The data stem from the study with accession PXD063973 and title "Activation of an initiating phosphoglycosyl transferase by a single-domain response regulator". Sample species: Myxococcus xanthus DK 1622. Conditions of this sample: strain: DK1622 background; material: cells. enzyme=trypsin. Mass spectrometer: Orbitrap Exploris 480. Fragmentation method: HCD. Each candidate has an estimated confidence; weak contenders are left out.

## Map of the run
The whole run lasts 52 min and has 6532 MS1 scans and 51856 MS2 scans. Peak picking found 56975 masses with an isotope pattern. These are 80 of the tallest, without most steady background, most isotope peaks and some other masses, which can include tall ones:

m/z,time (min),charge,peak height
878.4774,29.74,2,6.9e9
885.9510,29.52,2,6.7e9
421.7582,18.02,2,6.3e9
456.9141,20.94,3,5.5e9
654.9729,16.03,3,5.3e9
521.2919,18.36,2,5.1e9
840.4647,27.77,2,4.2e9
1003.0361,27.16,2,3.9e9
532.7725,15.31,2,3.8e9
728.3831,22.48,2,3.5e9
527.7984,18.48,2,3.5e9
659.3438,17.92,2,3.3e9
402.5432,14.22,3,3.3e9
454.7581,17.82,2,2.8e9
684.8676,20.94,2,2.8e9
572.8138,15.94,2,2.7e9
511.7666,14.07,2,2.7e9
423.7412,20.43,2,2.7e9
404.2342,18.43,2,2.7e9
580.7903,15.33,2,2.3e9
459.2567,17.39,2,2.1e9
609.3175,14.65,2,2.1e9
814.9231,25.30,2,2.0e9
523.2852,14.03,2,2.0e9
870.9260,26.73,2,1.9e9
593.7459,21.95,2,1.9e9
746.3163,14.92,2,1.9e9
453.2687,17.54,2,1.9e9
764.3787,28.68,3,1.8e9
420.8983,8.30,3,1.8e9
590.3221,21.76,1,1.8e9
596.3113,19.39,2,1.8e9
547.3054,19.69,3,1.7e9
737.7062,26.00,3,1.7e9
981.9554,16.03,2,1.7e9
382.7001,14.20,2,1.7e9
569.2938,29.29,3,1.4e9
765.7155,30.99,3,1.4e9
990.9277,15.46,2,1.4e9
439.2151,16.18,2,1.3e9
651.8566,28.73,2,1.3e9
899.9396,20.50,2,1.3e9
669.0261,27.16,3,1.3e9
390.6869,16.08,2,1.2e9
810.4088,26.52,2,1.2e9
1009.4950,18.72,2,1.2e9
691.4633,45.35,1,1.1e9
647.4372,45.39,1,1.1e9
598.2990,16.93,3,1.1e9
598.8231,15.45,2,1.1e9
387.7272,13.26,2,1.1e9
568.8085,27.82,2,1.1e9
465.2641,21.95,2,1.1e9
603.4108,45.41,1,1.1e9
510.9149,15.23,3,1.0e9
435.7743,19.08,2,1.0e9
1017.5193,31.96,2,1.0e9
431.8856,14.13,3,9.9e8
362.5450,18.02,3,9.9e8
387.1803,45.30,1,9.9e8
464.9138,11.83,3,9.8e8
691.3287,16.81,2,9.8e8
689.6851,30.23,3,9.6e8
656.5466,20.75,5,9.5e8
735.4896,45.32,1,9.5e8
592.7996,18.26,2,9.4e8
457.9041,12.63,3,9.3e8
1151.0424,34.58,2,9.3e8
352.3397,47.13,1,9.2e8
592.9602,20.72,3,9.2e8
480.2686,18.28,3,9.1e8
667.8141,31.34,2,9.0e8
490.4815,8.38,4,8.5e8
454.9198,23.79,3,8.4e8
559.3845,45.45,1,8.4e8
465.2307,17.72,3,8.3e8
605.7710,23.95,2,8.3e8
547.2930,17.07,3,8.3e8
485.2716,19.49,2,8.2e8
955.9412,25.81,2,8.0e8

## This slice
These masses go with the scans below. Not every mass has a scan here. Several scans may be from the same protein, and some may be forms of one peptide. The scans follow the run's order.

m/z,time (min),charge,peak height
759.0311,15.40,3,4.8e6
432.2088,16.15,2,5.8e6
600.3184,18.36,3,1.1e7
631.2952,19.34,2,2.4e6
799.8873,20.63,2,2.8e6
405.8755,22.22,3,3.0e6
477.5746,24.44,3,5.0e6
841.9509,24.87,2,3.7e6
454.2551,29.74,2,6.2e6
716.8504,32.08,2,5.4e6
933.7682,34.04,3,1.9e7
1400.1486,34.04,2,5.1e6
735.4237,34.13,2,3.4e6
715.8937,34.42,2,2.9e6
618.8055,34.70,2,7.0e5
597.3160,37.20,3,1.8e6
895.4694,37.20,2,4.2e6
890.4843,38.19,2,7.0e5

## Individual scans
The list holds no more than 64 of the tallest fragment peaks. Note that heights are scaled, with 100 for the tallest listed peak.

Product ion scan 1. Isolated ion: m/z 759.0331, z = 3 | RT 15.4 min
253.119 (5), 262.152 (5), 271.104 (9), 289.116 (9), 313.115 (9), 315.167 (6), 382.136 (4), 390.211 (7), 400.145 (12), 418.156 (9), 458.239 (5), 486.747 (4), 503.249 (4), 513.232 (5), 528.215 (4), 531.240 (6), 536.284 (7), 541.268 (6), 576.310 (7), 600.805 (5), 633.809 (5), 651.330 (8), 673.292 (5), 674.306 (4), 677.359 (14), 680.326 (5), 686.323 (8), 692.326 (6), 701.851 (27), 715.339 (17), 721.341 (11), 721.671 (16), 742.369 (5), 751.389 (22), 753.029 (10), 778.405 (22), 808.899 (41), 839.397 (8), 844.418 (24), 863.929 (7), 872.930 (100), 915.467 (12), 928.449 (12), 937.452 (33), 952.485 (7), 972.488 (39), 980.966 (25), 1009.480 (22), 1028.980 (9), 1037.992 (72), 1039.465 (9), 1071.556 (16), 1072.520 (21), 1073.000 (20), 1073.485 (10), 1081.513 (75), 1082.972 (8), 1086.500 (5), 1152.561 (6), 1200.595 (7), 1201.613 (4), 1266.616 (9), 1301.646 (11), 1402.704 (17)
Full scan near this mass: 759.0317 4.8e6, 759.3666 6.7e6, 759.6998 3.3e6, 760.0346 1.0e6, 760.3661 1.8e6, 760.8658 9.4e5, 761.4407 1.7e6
Identified fragments: 262.152 -> y2+ +SR, 390.211 -> y3+ +Q, 576.310 -> y5+ +SV, 677.359 -> y6+ +T, 778.405 -> y7+ +T, 915.467 -> y8+ +H, 458.239 -> y8++, 972.488 -> y9+ +G, 486.747 -> y9++, 1071.556 -> y10+ +V, 536.284 -> y10++, 1200.595 -> y11+ +E, 600.805 -> y11++, 1301.646 -> y12+ +T, 651.330 -> y12++, 1402.704 -> y13+ +T, 701.851 -> y13++, 751.389 -> y14++ +V, 808.899 -> y15++ +D, 844.418 -> y16++ +A, 872.930 -> y17++ +G, 937.452 -> y18++ +E, 980.966 -> y19++ +S, 1009.480 -> y20++ +G, 1037.992 -> y21++ +G, 692.326 -> y21+++, 1081.513 -> y22++ +S, 721.341 -> y22+++, 315.167 -> b4+, 531.240 -> b6+ +SE, 863.929 -> y17-H2O++, 928.449 -> y18-H2O++, 1028.980 -> y21-H2O++, 1073.000 -> y22-NH3++, 513.232 -> b6-H2O+, 503.249 -> a6+, 753.029 -> precursor-H2O+++, 289.116 -> int(SGGS), 721.671 -> y22+++ 13C
Leading candidate: ISGGSEGADVTTEVGHTTSVQSR (99%)

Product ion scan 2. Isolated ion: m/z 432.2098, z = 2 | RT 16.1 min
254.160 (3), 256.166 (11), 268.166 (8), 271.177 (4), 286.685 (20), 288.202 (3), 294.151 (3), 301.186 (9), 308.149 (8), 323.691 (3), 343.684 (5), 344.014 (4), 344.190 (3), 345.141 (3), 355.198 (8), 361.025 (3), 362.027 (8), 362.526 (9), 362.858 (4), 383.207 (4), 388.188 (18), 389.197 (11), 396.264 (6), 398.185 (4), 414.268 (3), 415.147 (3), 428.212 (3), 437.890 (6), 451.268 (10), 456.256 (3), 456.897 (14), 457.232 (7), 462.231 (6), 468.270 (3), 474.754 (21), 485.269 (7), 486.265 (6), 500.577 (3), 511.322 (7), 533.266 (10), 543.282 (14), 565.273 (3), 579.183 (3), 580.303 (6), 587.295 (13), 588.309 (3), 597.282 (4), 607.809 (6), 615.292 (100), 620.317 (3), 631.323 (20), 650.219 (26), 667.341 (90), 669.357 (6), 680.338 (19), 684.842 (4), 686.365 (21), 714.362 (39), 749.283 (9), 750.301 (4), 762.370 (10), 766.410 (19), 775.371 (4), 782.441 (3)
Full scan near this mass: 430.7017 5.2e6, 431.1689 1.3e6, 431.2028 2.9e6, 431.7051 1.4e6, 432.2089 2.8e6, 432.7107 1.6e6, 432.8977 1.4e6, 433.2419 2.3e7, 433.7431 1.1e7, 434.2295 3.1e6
Identified fragments: 631.323 -> y5+, 762.370 -> y6+ +M, 389.197 -> b3+ +TMR, 615.292 -> b5+ +PE, 308.149 -> b5++, 714.362 -> b6+ +V, 597.282 -> b5-H2O+, 587.295 -> a5+, 686.365 -> a6+, 383.207 -> int(RPE)
Leading candidate: TMRPEVM (98%)

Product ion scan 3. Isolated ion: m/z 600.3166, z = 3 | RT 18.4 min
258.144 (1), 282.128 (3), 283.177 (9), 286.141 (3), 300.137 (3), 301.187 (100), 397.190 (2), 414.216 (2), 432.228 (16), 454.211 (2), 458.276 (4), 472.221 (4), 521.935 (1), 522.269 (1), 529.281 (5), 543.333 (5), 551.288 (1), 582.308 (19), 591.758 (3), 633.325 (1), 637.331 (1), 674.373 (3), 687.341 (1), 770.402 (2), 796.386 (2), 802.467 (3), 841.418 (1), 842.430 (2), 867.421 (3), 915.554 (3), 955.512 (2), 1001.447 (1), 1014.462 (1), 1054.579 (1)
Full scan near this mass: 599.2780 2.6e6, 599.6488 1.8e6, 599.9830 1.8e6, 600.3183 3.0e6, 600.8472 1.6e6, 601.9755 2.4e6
Identified fragments: 458.276 -> y4+, 687.341 -> y7+ +GGD, 770.402 -> y15++, 258.144 -> b2+ +KE
Leading candidate: KEPTSFHGIIGGDPSVR with an M+2 precursor (50%)

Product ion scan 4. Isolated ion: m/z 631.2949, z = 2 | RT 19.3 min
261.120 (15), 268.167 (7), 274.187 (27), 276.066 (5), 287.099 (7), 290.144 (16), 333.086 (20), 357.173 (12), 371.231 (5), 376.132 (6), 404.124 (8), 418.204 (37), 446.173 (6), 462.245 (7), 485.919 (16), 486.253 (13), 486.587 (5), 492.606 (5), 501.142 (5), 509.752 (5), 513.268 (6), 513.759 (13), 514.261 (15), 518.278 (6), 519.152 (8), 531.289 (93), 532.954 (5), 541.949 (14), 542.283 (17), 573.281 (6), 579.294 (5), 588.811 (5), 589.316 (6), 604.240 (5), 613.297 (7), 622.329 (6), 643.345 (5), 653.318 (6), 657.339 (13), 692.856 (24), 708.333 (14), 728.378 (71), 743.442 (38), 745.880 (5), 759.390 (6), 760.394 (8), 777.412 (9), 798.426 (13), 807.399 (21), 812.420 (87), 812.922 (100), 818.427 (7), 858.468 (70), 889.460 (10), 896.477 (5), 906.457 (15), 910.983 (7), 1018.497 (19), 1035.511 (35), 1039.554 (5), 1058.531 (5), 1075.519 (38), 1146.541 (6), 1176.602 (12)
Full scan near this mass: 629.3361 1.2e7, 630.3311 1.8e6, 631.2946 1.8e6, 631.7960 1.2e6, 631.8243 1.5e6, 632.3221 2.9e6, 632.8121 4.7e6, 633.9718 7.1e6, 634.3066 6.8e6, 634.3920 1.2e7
Identified fragments: 290.144 -> y2+ +DR, 418.204 -> y3+ +Q, 531.289 -> y4+ +L, 743.442 -> y6+ +LV, 858.468 -> y7+ +D, 1018.497 -> y8+ +C(cam), 509.752 -> y8++, 1075.519 -> y9+ +G, 404.124 -> b4+, 519.152 -> b5+ +D, 514.261 -> y4-NH3+, 501.142 -> b5-H2O+, 333.086 -> int(GC(cam)D), 446.173 -> int(GC(cam)DL)
Leading candidate: DAGC(cam)DLVLQDR (99%)
Likely interfering peptide: VQEVVEAEGFR (2+), giving 357.173 -> b3+, 708.333 -> y6+, 807.399 -> y7+, 1035.511 -> y9+

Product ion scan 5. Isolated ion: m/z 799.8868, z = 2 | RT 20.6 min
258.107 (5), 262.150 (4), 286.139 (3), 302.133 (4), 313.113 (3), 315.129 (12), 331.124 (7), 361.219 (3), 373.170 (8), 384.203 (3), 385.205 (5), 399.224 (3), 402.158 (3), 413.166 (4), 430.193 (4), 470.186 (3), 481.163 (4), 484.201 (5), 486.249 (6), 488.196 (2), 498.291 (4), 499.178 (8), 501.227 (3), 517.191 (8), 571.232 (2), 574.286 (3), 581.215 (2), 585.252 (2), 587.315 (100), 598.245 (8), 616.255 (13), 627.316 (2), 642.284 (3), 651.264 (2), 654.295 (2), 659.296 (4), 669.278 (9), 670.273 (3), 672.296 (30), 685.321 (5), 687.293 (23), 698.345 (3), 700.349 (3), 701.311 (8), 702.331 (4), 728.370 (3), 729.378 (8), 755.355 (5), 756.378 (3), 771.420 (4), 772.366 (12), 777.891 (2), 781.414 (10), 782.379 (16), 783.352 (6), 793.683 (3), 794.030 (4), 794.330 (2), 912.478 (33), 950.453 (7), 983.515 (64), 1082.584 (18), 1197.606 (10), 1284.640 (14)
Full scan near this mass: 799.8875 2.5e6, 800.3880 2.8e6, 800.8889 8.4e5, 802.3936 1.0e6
Identified fragments: 262.150 -> y2+ +SR, 361.219 -> y3+ +V, 587.315 -> y5+ +PE, 912.478 -> y8+ +IPD, 983.515 -> y9+ +A, 1082.584 -> y10+ +V, 1197.606 -> y11+ +D, 1284.640 -> y12+ +S, 315.129 -> b3+ +GEQ, 402.158 -> b4+ +S, 517.191 -> b5+ +D, 616.255 -> b6+ +V, 687.293 -> b7+ +A, 685.321 -> y6-NH3+, 698.345 -> y13-NH3++, 499.178 -> b5-H2O+, 598.245 -> b6-H2O+, 669.278 -> b7-H2O+, 670.273 -> b7-NH3+, 783.352 -> b8-NH3+, 659.296 -> a7+, 258.107 -> int(EQ), 286.139 -> int(DVA), 302.133 -> int(SDV), 313.113 -> int(QSD-H2O), 331.124 -> int(QSD), 373.170 -> int(SDVA), 399.224 -> int(DVAI), 430.193 -> int(QSDV)
Leading candidate: GEQSDVAIPDPEVSR (99%)

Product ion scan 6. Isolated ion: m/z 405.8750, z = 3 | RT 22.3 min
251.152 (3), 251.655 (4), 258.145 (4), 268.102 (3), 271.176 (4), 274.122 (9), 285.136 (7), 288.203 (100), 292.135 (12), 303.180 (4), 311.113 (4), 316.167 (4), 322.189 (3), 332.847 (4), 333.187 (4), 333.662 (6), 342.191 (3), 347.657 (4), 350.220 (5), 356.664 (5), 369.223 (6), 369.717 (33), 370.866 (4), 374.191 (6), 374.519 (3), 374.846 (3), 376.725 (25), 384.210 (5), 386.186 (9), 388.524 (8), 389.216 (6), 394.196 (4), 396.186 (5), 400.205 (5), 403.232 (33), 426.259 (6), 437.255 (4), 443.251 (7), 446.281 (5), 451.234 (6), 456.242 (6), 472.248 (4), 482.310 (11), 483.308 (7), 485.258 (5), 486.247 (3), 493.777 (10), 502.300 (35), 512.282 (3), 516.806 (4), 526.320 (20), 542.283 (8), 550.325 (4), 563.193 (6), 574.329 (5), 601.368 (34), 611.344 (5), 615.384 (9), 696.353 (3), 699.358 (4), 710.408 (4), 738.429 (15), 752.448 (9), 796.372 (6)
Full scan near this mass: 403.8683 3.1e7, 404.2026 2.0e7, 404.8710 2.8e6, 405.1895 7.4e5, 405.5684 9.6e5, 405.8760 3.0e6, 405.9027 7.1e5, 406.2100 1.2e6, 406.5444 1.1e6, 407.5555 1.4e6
Identified fragments: 288.203 -> y2+ +LR, 403.232 -> y3+ +D, 502.300 -> y4+ +V, 251.655 -> y4++, 601.368 -> y5+ +V, 738.429 -> y6+ +H, 369.717 -> y6++, 443.251 -> y7++ +F, 493.777 -> y8++ +T, 271.176 -> y2-NH3+, 485.258 -> y8-NH3++, 542.283 -> y9-NH3++, 796.372 -> b7-NH3+, 400.205 -> precursor-NH3+++, 285.136 -> int(FH), 386.186 -> int(TFH), 451.234 -> int(HVVD)
Leading candidate: DNTFHVVDLR (99%)

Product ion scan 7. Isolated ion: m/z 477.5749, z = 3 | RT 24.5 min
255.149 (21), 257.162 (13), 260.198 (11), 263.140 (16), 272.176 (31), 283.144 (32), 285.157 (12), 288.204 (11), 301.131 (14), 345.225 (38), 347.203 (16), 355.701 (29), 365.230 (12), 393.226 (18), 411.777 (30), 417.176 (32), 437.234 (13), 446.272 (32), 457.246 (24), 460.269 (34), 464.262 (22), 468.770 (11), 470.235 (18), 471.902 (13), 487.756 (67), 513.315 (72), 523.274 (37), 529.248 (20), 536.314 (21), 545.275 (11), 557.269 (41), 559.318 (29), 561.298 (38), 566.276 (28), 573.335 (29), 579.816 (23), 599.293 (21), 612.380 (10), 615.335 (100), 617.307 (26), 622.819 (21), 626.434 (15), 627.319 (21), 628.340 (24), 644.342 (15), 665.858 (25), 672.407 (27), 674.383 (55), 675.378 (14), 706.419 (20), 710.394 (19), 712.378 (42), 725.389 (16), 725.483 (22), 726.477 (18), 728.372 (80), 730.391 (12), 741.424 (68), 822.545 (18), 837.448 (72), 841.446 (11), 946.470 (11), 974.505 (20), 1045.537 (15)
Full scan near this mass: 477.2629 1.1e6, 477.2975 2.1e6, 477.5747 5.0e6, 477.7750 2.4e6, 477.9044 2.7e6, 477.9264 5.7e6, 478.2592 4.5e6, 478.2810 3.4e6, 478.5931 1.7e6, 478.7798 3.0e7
Identified fragments: 470.235 -> y4+, 617.307 -> y5+ +F, 730.391 -> y6+ +L, 946.470 -> y8+ +SE, 599.293 -> y5-H2O+, 712.378 -> y6-H2O+, 529.248 -> y9-H2O++, 471.902 -> precursor-NH3+++
Leading candidate: ELIESELFGHEK (90%)

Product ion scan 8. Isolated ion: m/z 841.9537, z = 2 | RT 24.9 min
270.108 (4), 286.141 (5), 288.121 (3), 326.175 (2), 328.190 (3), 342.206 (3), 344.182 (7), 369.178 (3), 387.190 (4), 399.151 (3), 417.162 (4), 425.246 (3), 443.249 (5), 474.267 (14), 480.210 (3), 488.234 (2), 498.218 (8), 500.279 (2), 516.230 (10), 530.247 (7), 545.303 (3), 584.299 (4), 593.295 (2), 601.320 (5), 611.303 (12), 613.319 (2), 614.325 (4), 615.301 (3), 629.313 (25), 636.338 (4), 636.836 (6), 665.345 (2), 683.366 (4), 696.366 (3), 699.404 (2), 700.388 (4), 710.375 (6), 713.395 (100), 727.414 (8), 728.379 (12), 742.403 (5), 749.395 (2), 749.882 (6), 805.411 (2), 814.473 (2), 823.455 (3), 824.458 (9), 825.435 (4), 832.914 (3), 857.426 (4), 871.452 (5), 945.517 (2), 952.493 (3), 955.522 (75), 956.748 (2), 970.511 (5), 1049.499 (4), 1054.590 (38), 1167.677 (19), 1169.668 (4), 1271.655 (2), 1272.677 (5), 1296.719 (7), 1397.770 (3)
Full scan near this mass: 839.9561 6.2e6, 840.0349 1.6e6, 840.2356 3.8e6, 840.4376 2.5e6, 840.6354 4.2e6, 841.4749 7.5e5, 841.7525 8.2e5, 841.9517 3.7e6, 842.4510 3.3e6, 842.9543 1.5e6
Identified fragments: 474.267 -> y4+, 545.303 -> y5+ +A, 713.395 -> y7+ +PA, 955.522 -> y9+ +LE, 1054.590 -> y10+ +V, 1167.677 -> y11+ +L, 1296.719 -> y12+ +E, 1397.770 -> y13+ +T, 286.141 -> b3+ +VGE, 387.190 -> b4+ +T, 516.230 -> b5+ +E, 629.313 -> b6+ +L, 728.379 -> b7+ +V, 970.511 -> b9+ +LE, 696.366 -> y7-NH3+, 369.178 -> b4-H2O+, 498.218 -> b5-H2O+, 611.303 -> b6-H2O+, 710.375 -> b7-H2O+, 823.455 -> b8-H2O+, 952.493 -> b9-H2O+, 488.234 -> a5+, 601.320 -> a6+, 700.388 -> a7+, 270.108 -> int(GET-H2O), 288.121 -> int(GET), 344.182 -> int(TEL), 417.162 -> int(GETE), 443.249 -> int(TELV)
Leading candidate: VGETELVLEPAAPTTR (99%)

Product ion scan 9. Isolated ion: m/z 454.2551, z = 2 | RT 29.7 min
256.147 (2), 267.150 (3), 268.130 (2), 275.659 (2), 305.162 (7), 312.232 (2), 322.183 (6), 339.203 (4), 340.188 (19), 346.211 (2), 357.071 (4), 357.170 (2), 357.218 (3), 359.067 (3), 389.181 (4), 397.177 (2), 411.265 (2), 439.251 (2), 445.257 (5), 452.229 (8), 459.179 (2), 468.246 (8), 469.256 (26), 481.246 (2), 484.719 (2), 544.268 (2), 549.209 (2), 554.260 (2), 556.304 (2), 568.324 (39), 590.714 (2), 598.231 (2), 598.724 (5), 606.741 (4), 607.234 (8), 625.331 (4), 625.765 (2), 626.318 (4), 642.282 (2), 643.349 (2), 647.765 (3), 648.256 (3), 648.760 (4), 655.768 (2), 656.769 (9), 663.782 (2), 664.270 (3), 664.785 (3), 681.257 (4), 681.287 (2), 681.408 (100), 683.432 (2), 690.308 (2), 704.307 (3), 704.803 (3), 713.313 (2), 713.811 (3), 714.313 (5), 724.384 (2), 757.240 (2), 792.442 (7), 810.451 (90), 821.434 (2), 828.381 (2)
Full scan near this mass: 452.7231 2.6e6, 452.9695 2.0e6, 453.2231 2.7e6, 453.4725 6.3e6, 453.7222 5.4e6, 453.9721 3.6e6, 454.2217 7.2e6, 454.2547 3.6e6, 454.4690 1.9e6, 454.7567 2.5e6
Identified fragments: 469.256 -> y3+ +FFR, 568.324 -> y4+ +V, 681.408 -> y5+ +L, 810.451 -> y6+ +E, 340.188 -> b3+ +PEL, 439.251 -> b4+ +V, 305.162 -> y2-NH3+, 452.229 -> y3-NH3+, 792.442 -> y6-H2O+
Leading candidate: PELVFFR (99%)

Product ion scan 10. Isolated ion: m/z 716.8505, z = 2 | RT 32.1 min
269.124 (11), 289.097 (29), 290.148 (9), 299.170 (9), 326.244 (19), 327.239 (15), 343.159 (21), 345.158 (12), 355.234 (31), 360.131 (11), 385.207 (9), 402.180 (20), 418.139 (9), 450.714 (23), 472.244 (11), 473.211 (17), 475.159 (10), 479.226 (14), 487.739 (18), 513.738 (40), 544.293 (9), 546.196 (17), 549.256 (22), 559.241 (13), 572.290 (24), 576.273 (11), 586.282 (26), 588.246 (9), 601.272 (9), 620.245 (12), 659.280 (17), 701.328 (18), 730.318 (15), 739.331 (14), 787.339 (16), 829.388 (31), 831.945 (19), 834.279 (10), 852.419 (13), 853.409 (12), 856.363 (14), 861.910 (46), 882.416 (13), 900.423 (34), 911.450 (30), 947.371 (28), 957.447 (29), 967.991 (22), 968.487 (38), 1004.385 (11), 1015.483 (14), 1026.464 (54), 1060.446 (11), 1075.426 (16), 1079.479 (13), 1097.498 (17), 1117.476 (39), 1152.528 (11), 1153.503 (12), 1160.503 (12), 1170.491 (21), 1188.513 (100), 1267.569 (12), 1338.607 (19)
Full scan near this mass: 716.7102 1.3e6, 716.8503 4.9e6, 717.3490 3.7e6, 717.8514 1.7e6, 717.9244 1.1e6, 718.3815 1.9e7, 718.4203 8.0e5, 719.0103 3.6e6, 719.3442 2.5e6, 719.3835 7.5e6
Identified fragments: 355.234 -> b4+, 572.290 -> b6+ +GC(cam), 701.328 -> b7+ +E, 829.388 -> b8+ +Q, 900.423 -> b9+ +A, 957.447 -> b10+ +G, 1117.476 -> b11+ +C(cam), 1188.513 -> b12+ +A, 1060.446 -> y10-H2O+, 882.416 -> b9-H2O+, 327.239 -> a4+, 544.293 -> a6+, 289.097 -> int(AGC(cam)), 345.158 -> int(C(cam)AL), 360.131 -> int(AGC(cam)A), 402.180 -> int(ALGC(cam)), 418.139 -> int(C(cam)EQ), 475.159 -> int(GC(cam)EQ)
Leading candidate: GIALGC(cam)EQAGC(cam)ALL (99%)

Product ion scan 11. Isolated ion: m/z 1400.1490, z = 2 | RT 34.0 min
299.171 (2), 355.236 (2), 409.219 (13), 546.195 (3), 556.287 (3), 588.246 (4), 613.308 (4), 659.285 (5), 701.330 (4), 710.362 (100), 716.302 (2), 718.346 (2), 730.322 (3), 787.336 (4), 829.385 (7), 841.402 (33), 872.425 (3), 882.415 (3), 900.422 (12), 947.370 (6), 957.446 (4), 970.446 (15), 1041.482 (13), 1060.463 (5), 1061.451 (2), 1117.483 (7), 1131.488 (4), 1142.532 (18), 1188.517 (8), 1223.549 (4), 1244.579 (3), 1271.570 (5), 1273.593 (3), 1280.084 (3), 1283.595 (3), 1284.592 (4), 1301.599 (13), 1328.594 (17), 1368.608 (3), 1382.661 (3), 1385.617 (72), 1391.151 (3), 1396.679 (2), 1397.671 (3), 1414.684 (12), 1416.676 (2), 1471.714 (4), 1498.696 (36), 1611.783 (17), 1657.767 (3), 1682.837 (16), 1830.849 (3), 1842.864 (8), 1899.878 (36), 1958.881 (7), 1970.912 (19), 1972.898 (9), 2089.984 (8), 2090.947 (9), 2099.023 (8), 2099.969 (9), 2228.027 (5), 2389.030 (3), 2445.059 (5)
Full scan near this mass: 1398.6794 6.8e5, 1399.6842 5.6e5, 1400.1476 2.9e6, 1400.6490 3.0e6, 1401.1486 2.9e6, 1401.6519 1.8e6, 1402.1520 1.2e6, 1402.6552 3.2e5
Against scan 10, this peptide measures about 1366.60 Da heavier. Shared peaks include that scan's b4+, b7+, b8+, b9+, b10+, b11+ and b12+.
Identified fragments: 409.219 -> y3+ +YAR, 556.287 -> y4+ +F, 613.308 -> y5+ +G, 710.362 -> y6+ +P, 841.402 -> y7+ +M, 970.446 -> y8+ +E, 1041.482 -> y9+ +A, 1142.532 -> y10+ +T, 1271.570 -> y11+ +E, 1328.594 -> y12+ +G, 1385.617 -> y13+ +G, 1498.696 -> y14+ +L, 1611.783 -> y15+ +L, 1682.837 -> y16+ +A, 1842.864 -> y17+ +C(cam), 1899.878 -> y18+ +G, 1970.912 -> y19+ +A, 2228.027 -> y21+ +EQ, 2445.059 -> y23+ +GC(cam), 355.236 -> b4+, 701.330 -> b7+ +GC(cam)E, 829.385 -> b8+ +Q, 900.422 -> b9+ +A, 957.446 -> b10+ +G, 1117.483 -> b11+ +C(cam), 1188.517 -> b12+ +A, 1301.599 -> b13+ +L, 1414.684 -> b14+ +L, 1471.714 -> b15+ +G, 1657.767 -> b17+ +GE, 1958.881 -> b20+ +TAE, 1368.608 -> y13-NH3+, 882.415 -> b9-H2O+, 1283.595 -> b13-H2O+, 1396.679 -> b14-H2O+, 1397.671 -> b14-NH3+, 872.425 -> a9+, 1391.151 -> precursor-H2O++, 1284.592 -> b13-H2O+ 13C
Leading candidate: GIALGC(cam)EQAGC(cam)ALLGGETAEMPGFYAR (99%)

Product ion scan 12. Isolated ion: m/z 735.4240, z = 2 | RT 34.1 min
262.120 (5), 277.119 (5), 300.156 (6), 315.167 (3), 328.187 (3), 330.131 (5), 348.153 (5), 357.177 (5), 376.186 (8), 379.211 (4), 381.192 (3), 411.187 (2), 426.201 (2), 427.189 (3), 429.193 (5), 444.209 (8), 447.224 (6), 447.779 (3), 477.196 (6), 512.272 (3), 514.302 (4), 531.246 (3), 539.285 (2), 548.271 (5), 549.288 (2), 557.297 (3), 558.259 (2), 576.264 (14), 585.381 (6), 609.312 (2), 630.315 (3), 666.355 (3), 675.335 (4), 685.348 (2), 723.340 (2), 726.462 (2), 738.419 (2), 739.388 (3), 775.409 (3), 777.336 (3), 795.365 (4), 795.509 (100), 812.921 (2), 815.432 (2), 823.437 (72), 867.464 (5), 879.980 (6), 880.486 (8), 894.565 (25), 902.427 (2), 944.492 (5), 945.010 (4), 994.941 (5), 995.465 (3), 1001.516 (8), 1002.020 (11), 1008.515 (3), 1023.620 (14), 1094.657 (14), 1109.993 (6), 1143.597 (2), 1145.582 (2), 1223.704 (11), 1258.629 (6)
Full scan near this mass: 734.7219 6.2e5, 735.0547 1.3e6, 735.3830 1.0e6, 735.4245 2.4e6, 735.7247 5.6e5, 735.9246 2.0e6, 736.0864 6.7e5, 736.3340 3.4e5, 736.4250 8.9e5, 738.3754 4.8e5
Identified fragments: 585.381 -> y5+, 795.509 -> y7+ +PL, 894.565 -> y8+ +V, 1023.620 -> y9+ +E, 1094.657 -> y10+ +A, 1223.704 -> y11+ +E, 376.186 -> b3+ +VFE, 447.224 -> b4+ +A, 576.264 -> b5+ +E, 675.335 -> b6+ +V, 558.259 -> b5-H2O+, 867.464 -> b8-H2O+, 548.271 -> a5+, 277.119 -> int(FE), 300.156 -> int(AEV), 330.131 -> int(EAE), 348.153 -> int(FEA), 477.196 -> int(FEAE)
Leading candidate: VFEAEVPLPTVLR (99%)
Likely interfering peptide: GFGFIAQDDGGADVFC(cam)HHTAIQTDGFR (4+), giving 262.120 -> b3+, 379.211 -> y3+, 723.340 -> y6+, 1008.515 -> y9+

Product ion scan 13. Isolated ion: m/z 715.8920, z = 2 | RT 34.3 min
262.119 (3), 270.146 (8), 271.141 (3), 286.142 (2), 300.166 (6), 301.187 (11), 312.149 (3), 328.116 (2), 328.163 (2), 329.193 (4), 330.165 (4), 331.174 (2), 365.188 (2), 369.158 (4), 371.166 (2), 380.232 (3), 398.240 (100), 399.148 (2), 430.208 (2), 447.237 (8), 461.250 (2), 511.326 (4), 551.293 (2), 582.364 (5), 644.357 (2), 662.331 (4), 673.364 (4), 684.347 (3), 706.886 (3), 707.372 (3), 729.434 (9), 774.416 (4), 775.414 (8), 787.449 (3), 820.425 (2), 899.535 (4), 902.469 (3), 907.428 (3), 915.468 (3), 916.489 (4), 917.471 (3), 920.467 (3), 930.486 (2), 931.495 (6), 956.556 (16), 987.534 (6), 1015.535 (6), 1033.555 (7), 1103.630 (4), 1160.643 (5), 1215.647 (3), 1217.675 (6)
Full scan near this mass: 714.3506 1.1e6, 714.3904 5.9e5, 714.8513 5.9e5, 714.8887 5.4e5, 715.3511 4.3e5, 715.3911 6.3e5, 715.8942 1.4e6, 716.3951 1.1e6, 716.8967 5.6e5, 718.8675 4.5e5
Identified fragments: 301.187 -> y3+ +PGK, 398.240 -> y4+ +P, 511.326 -> y5+ +L, 582.364 -> y6+ +A, 729.434 -> y7+ +F, 899.535 -> y9+ +GL, 956.556 -> y10+ +G, 1103.630 -> y11+ +F, 1160.643 -> y12+ +G, 1217.675 -> y13+ +G, 271.141 -> b4+, 328.163 -> b5+ +G, 920.467 -> b11+, 1033.555 -> b12+ +L, 380.232 -> y4-H2O+, 684.347 -> b9-H2O+, 1015.535 -> b12-H2O+, 300.166 -> a5+, 706.886 -> precursor-H2O++, 262.119 -> int(GGF)
Leading candidate: GGVGGFGGLFALPPGK (99%)

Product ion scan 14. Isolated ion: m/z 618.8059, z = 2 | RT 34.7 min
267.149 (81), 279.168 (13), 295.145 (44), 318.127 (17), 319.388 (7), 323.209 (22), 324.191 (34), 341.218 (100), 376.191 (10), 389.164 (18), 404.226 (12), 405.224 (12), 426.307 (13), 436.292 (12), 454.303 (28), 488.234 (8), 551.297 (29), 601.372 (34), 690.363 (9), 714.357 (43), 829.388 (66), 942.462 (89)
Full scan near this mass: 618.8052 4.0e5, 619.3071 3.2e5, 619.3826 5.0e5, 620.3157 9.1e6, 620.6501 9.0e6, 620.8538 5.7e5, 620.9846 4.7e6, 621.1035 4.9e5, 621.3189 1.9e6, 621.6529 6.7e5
Identified fragments: 404.226 -> y4+, 551.297 -> y5+ +F, 714.357 -> y6+ +Y, 829.388 -> y7+ +D, 942.462 -> y8+ +L, 295.145 -> b2+ +FF, 267.149 -> a2+
Leading candidate: FFLDYFATGR (99%)

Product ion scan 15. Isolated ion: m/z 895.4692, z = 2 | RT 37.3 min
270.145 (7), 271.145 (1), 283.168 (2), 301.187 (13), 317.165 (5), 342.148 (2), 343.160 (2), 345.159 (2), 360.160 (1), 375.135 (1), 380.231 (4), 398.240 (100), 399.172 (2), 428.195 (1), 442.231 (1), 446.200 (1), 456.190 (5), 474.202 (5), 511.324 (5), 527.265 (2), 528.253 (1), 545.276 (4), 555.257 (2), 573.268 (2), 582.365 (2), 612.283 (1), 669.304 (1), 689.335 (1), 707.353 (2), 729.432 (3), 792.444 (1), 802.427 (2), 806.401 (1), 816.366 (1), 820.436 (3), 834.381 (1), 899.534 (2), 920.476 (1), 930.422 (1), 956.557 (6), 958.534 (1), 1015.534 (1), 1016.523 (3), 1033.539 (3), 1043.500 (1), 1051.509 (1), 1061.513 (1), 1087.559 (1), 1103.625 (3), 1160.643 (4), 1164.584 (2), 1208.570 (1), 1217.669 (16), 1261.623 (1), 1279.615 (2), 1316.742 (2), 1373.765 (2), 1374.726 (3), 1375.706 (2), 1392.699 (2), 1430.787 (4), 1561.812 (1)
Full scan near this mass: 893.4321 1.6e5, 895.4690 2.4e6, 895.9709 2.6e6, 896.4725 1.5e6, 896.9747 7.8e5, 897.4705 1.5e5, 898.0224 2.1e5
Relative to scan 13, this peptide measures about 359.15 Da heavier. Recurring here: that scan's y5+, y6+, y7+, y9+, y10+, y11+, y12+ and y13+. Shifted by that mass: scan 13's b11+ to 1279.615 (b14+ here), b12+ to 1392.699 (b15+ here).
Identified fragments: 301.187 -> y3+ +PGK, 398.240 -> y4+ +P, 511.324 -> y5+ +L, 582.365 -> y6+ +A, 729.432 -> y7+ +F, 899.534 -> y9+ +GL, 956.557 -> y10+ +G, 1103.625 -> y11+ +F, 1160.643 -> y12+ +G, 1217.669 -> y13+ +G, 1316.742 -> y14+ +V, 1373.765 -> y15+ +G, 1430.787 -> y16+ +G, 1561.812 -> y17+ +M, 360.160 -> b3+ +EVM, 474.202 -> b5+ +GG, 573.268 -> b6+ +V, 834.381 -> b9+ +GGF, 1061.513 -> b12+ +GGL, 1208.570 -> b13+ +F, 1279.615 -> b14+ +A, 1392.699 -> b15+ +L, 380.231 -> y4-H2O+, 342.148 -> b3-H2O+, 399.172 -> b4-H2O+, 456.190 -> b5-H2O+, 555.257 -> b6-H2O+, 612.283 -> b7-H2O+, 669.304 -> b8-H2O+, 816.366 -> b9-H2O+, 930.422 -> b11-H2O+, 1043.500 -> b12-H2O+, 545.276 -> a6+, 345.159 -> int(VMGG)
Leading candidate: EVMGGVGGFGGLFALPPGK (99%)

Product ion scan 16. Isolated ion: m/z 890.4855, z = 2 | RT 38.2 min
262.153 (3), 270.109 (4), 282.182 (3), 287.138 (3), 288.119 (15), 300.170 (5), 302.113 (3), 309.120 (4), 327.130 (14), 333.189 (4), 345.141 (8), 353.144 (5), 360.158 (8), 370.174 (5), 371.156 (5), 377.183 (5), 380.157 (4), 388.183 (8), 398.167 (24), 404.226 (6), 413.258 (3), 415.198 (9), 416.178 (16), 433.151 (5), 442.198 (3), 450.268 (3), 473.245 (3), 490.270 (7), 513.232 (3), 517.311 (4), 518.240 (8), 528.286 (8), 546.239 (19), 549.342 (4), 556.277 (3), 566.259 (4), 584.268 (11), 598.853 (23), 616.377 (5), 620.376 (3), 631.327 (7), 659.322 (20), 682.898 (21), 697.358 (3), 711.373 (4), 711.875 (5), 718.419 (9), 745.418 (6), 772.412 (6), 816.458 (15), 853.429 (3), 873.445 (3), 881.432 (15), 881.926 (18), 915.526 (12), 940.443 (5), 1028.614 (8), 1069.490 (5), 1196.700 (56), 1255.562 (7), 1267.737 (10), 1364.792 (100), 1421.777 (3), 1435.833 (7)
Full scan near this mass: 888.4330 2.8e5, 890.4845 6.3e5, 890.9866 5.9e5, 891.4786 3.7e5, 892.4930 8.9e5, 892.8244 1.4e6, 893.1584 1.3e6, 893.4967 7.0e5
Identified fragments: 1267.737 -> y10+, 1364.792 -> y11+ +P, 682.898 -> y11++, 1435.833 -> y12+ +A, 718.419 -> y12++, 345.141 -> b3+ +DTQ, 416.178 -> b4+ +A, 513.232 -> b5+ +P, 327.130 -> b3-H2O+, 398.167 -> b4-H2O+, 388.183 -> a4+
Leading candidate: DTQAPRWQPAQVRVK (55%); alternatively DTQAPWRQPAQVRVK (5%)

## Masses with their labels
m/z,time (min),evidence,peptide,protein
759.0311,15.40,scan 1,ISGGSEGADVTTEVGHTTSVQSR,"Sigma-54 dependent transcriptional regulator, Fis family (Q1D9F3)"
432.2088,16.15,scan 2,TMRPEVM,purM
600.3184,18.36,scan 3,KEPTSFHGIIGGDPSVR with an M+2 precursor (uncertain),"Sigma-54 dependent transcriptional regulator, Fis family (Q1D9F3), if the peptide is right"
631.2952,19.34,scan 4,DAGC(cam)DLVLQDR,"Sigma-54 dependent transcriptional regulator, Fis family (Q1D9F3)"
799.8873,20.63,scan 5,GEQSDVAIPDPEVSR,"Sigma-54 dependent transcriptional regulator, Fis family (Q1D9F3)"
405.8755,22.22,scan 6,DNTFHVVDLR,"Sigma-54 dependent transcriptional regulator, Fis family (Q1D9F3)"
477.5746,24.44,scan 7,ELIESELFGHEK,"Sigma-54 dependent transcriptional regulator, Fis family (Q1D9F3)"
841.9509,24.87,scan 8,VGETELVLEPAAPTTR,"Sigma-54 dependent transcriptional regulator, Fis family (Q1D9F3)"
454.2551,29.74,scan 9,PELVFFR,"Sigma-54 dependent transcriptional regulator, Fis family (Q1D9F3)"
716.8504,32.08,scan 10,GIALGC(cam)EQAGC(cam)ALL,purM
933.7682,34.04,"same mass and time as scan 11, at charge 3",GIALGC(cam)EQAGC(cam)ALLGGETAEMPGFYAR,purM
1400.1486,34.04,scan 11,GIALGC(cam)EQAGC(cam)ALLGGETAEMPGFYAR,purM
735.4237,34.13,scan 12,VFEAEVPLPTVLR,"Sigma-54 dependent transcriptional regulator, Fis family (Q1D9F3)"
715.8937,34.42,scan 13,GGVGGFGGLFALPPGK,purM
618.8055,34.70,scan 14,FFLDYFATGR,purM
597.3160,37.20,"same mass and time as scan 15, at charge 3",EVMGGVGGFGGLFALPPGK,purM
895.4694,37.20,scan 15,EVMGGVGGFGGLFALPPGK,purM
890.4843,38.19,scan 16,DTQAPRWQPAQVRVK (uncertain),"Sigma-54 dependent transcriptional regulator, Fis family (Q1D9F3), if the peptide is right"

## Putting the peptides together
- Scans 1, 4, 5, 6, 7, 8, 9 and 12: 8 peptides of Sigma-54 dependent transcriptional regulator, Fis family (MXAN_2501, Q1D9F3). These scans cover residues 2-8, 28-42, 93-115, 150-160, 173-182, 194-222 and 294-305 of its 546 residues. Scans 3 and 16 may belong here too.
- Scans 2, 10, 11, 13, 14 and 15: 6 peptides of Phosphoribosylformylglycinamidine cyclo-ligase (purM, Q1D8V5). These scans cover residues 29-51, 101-110 and 122-148 of its 345 residues.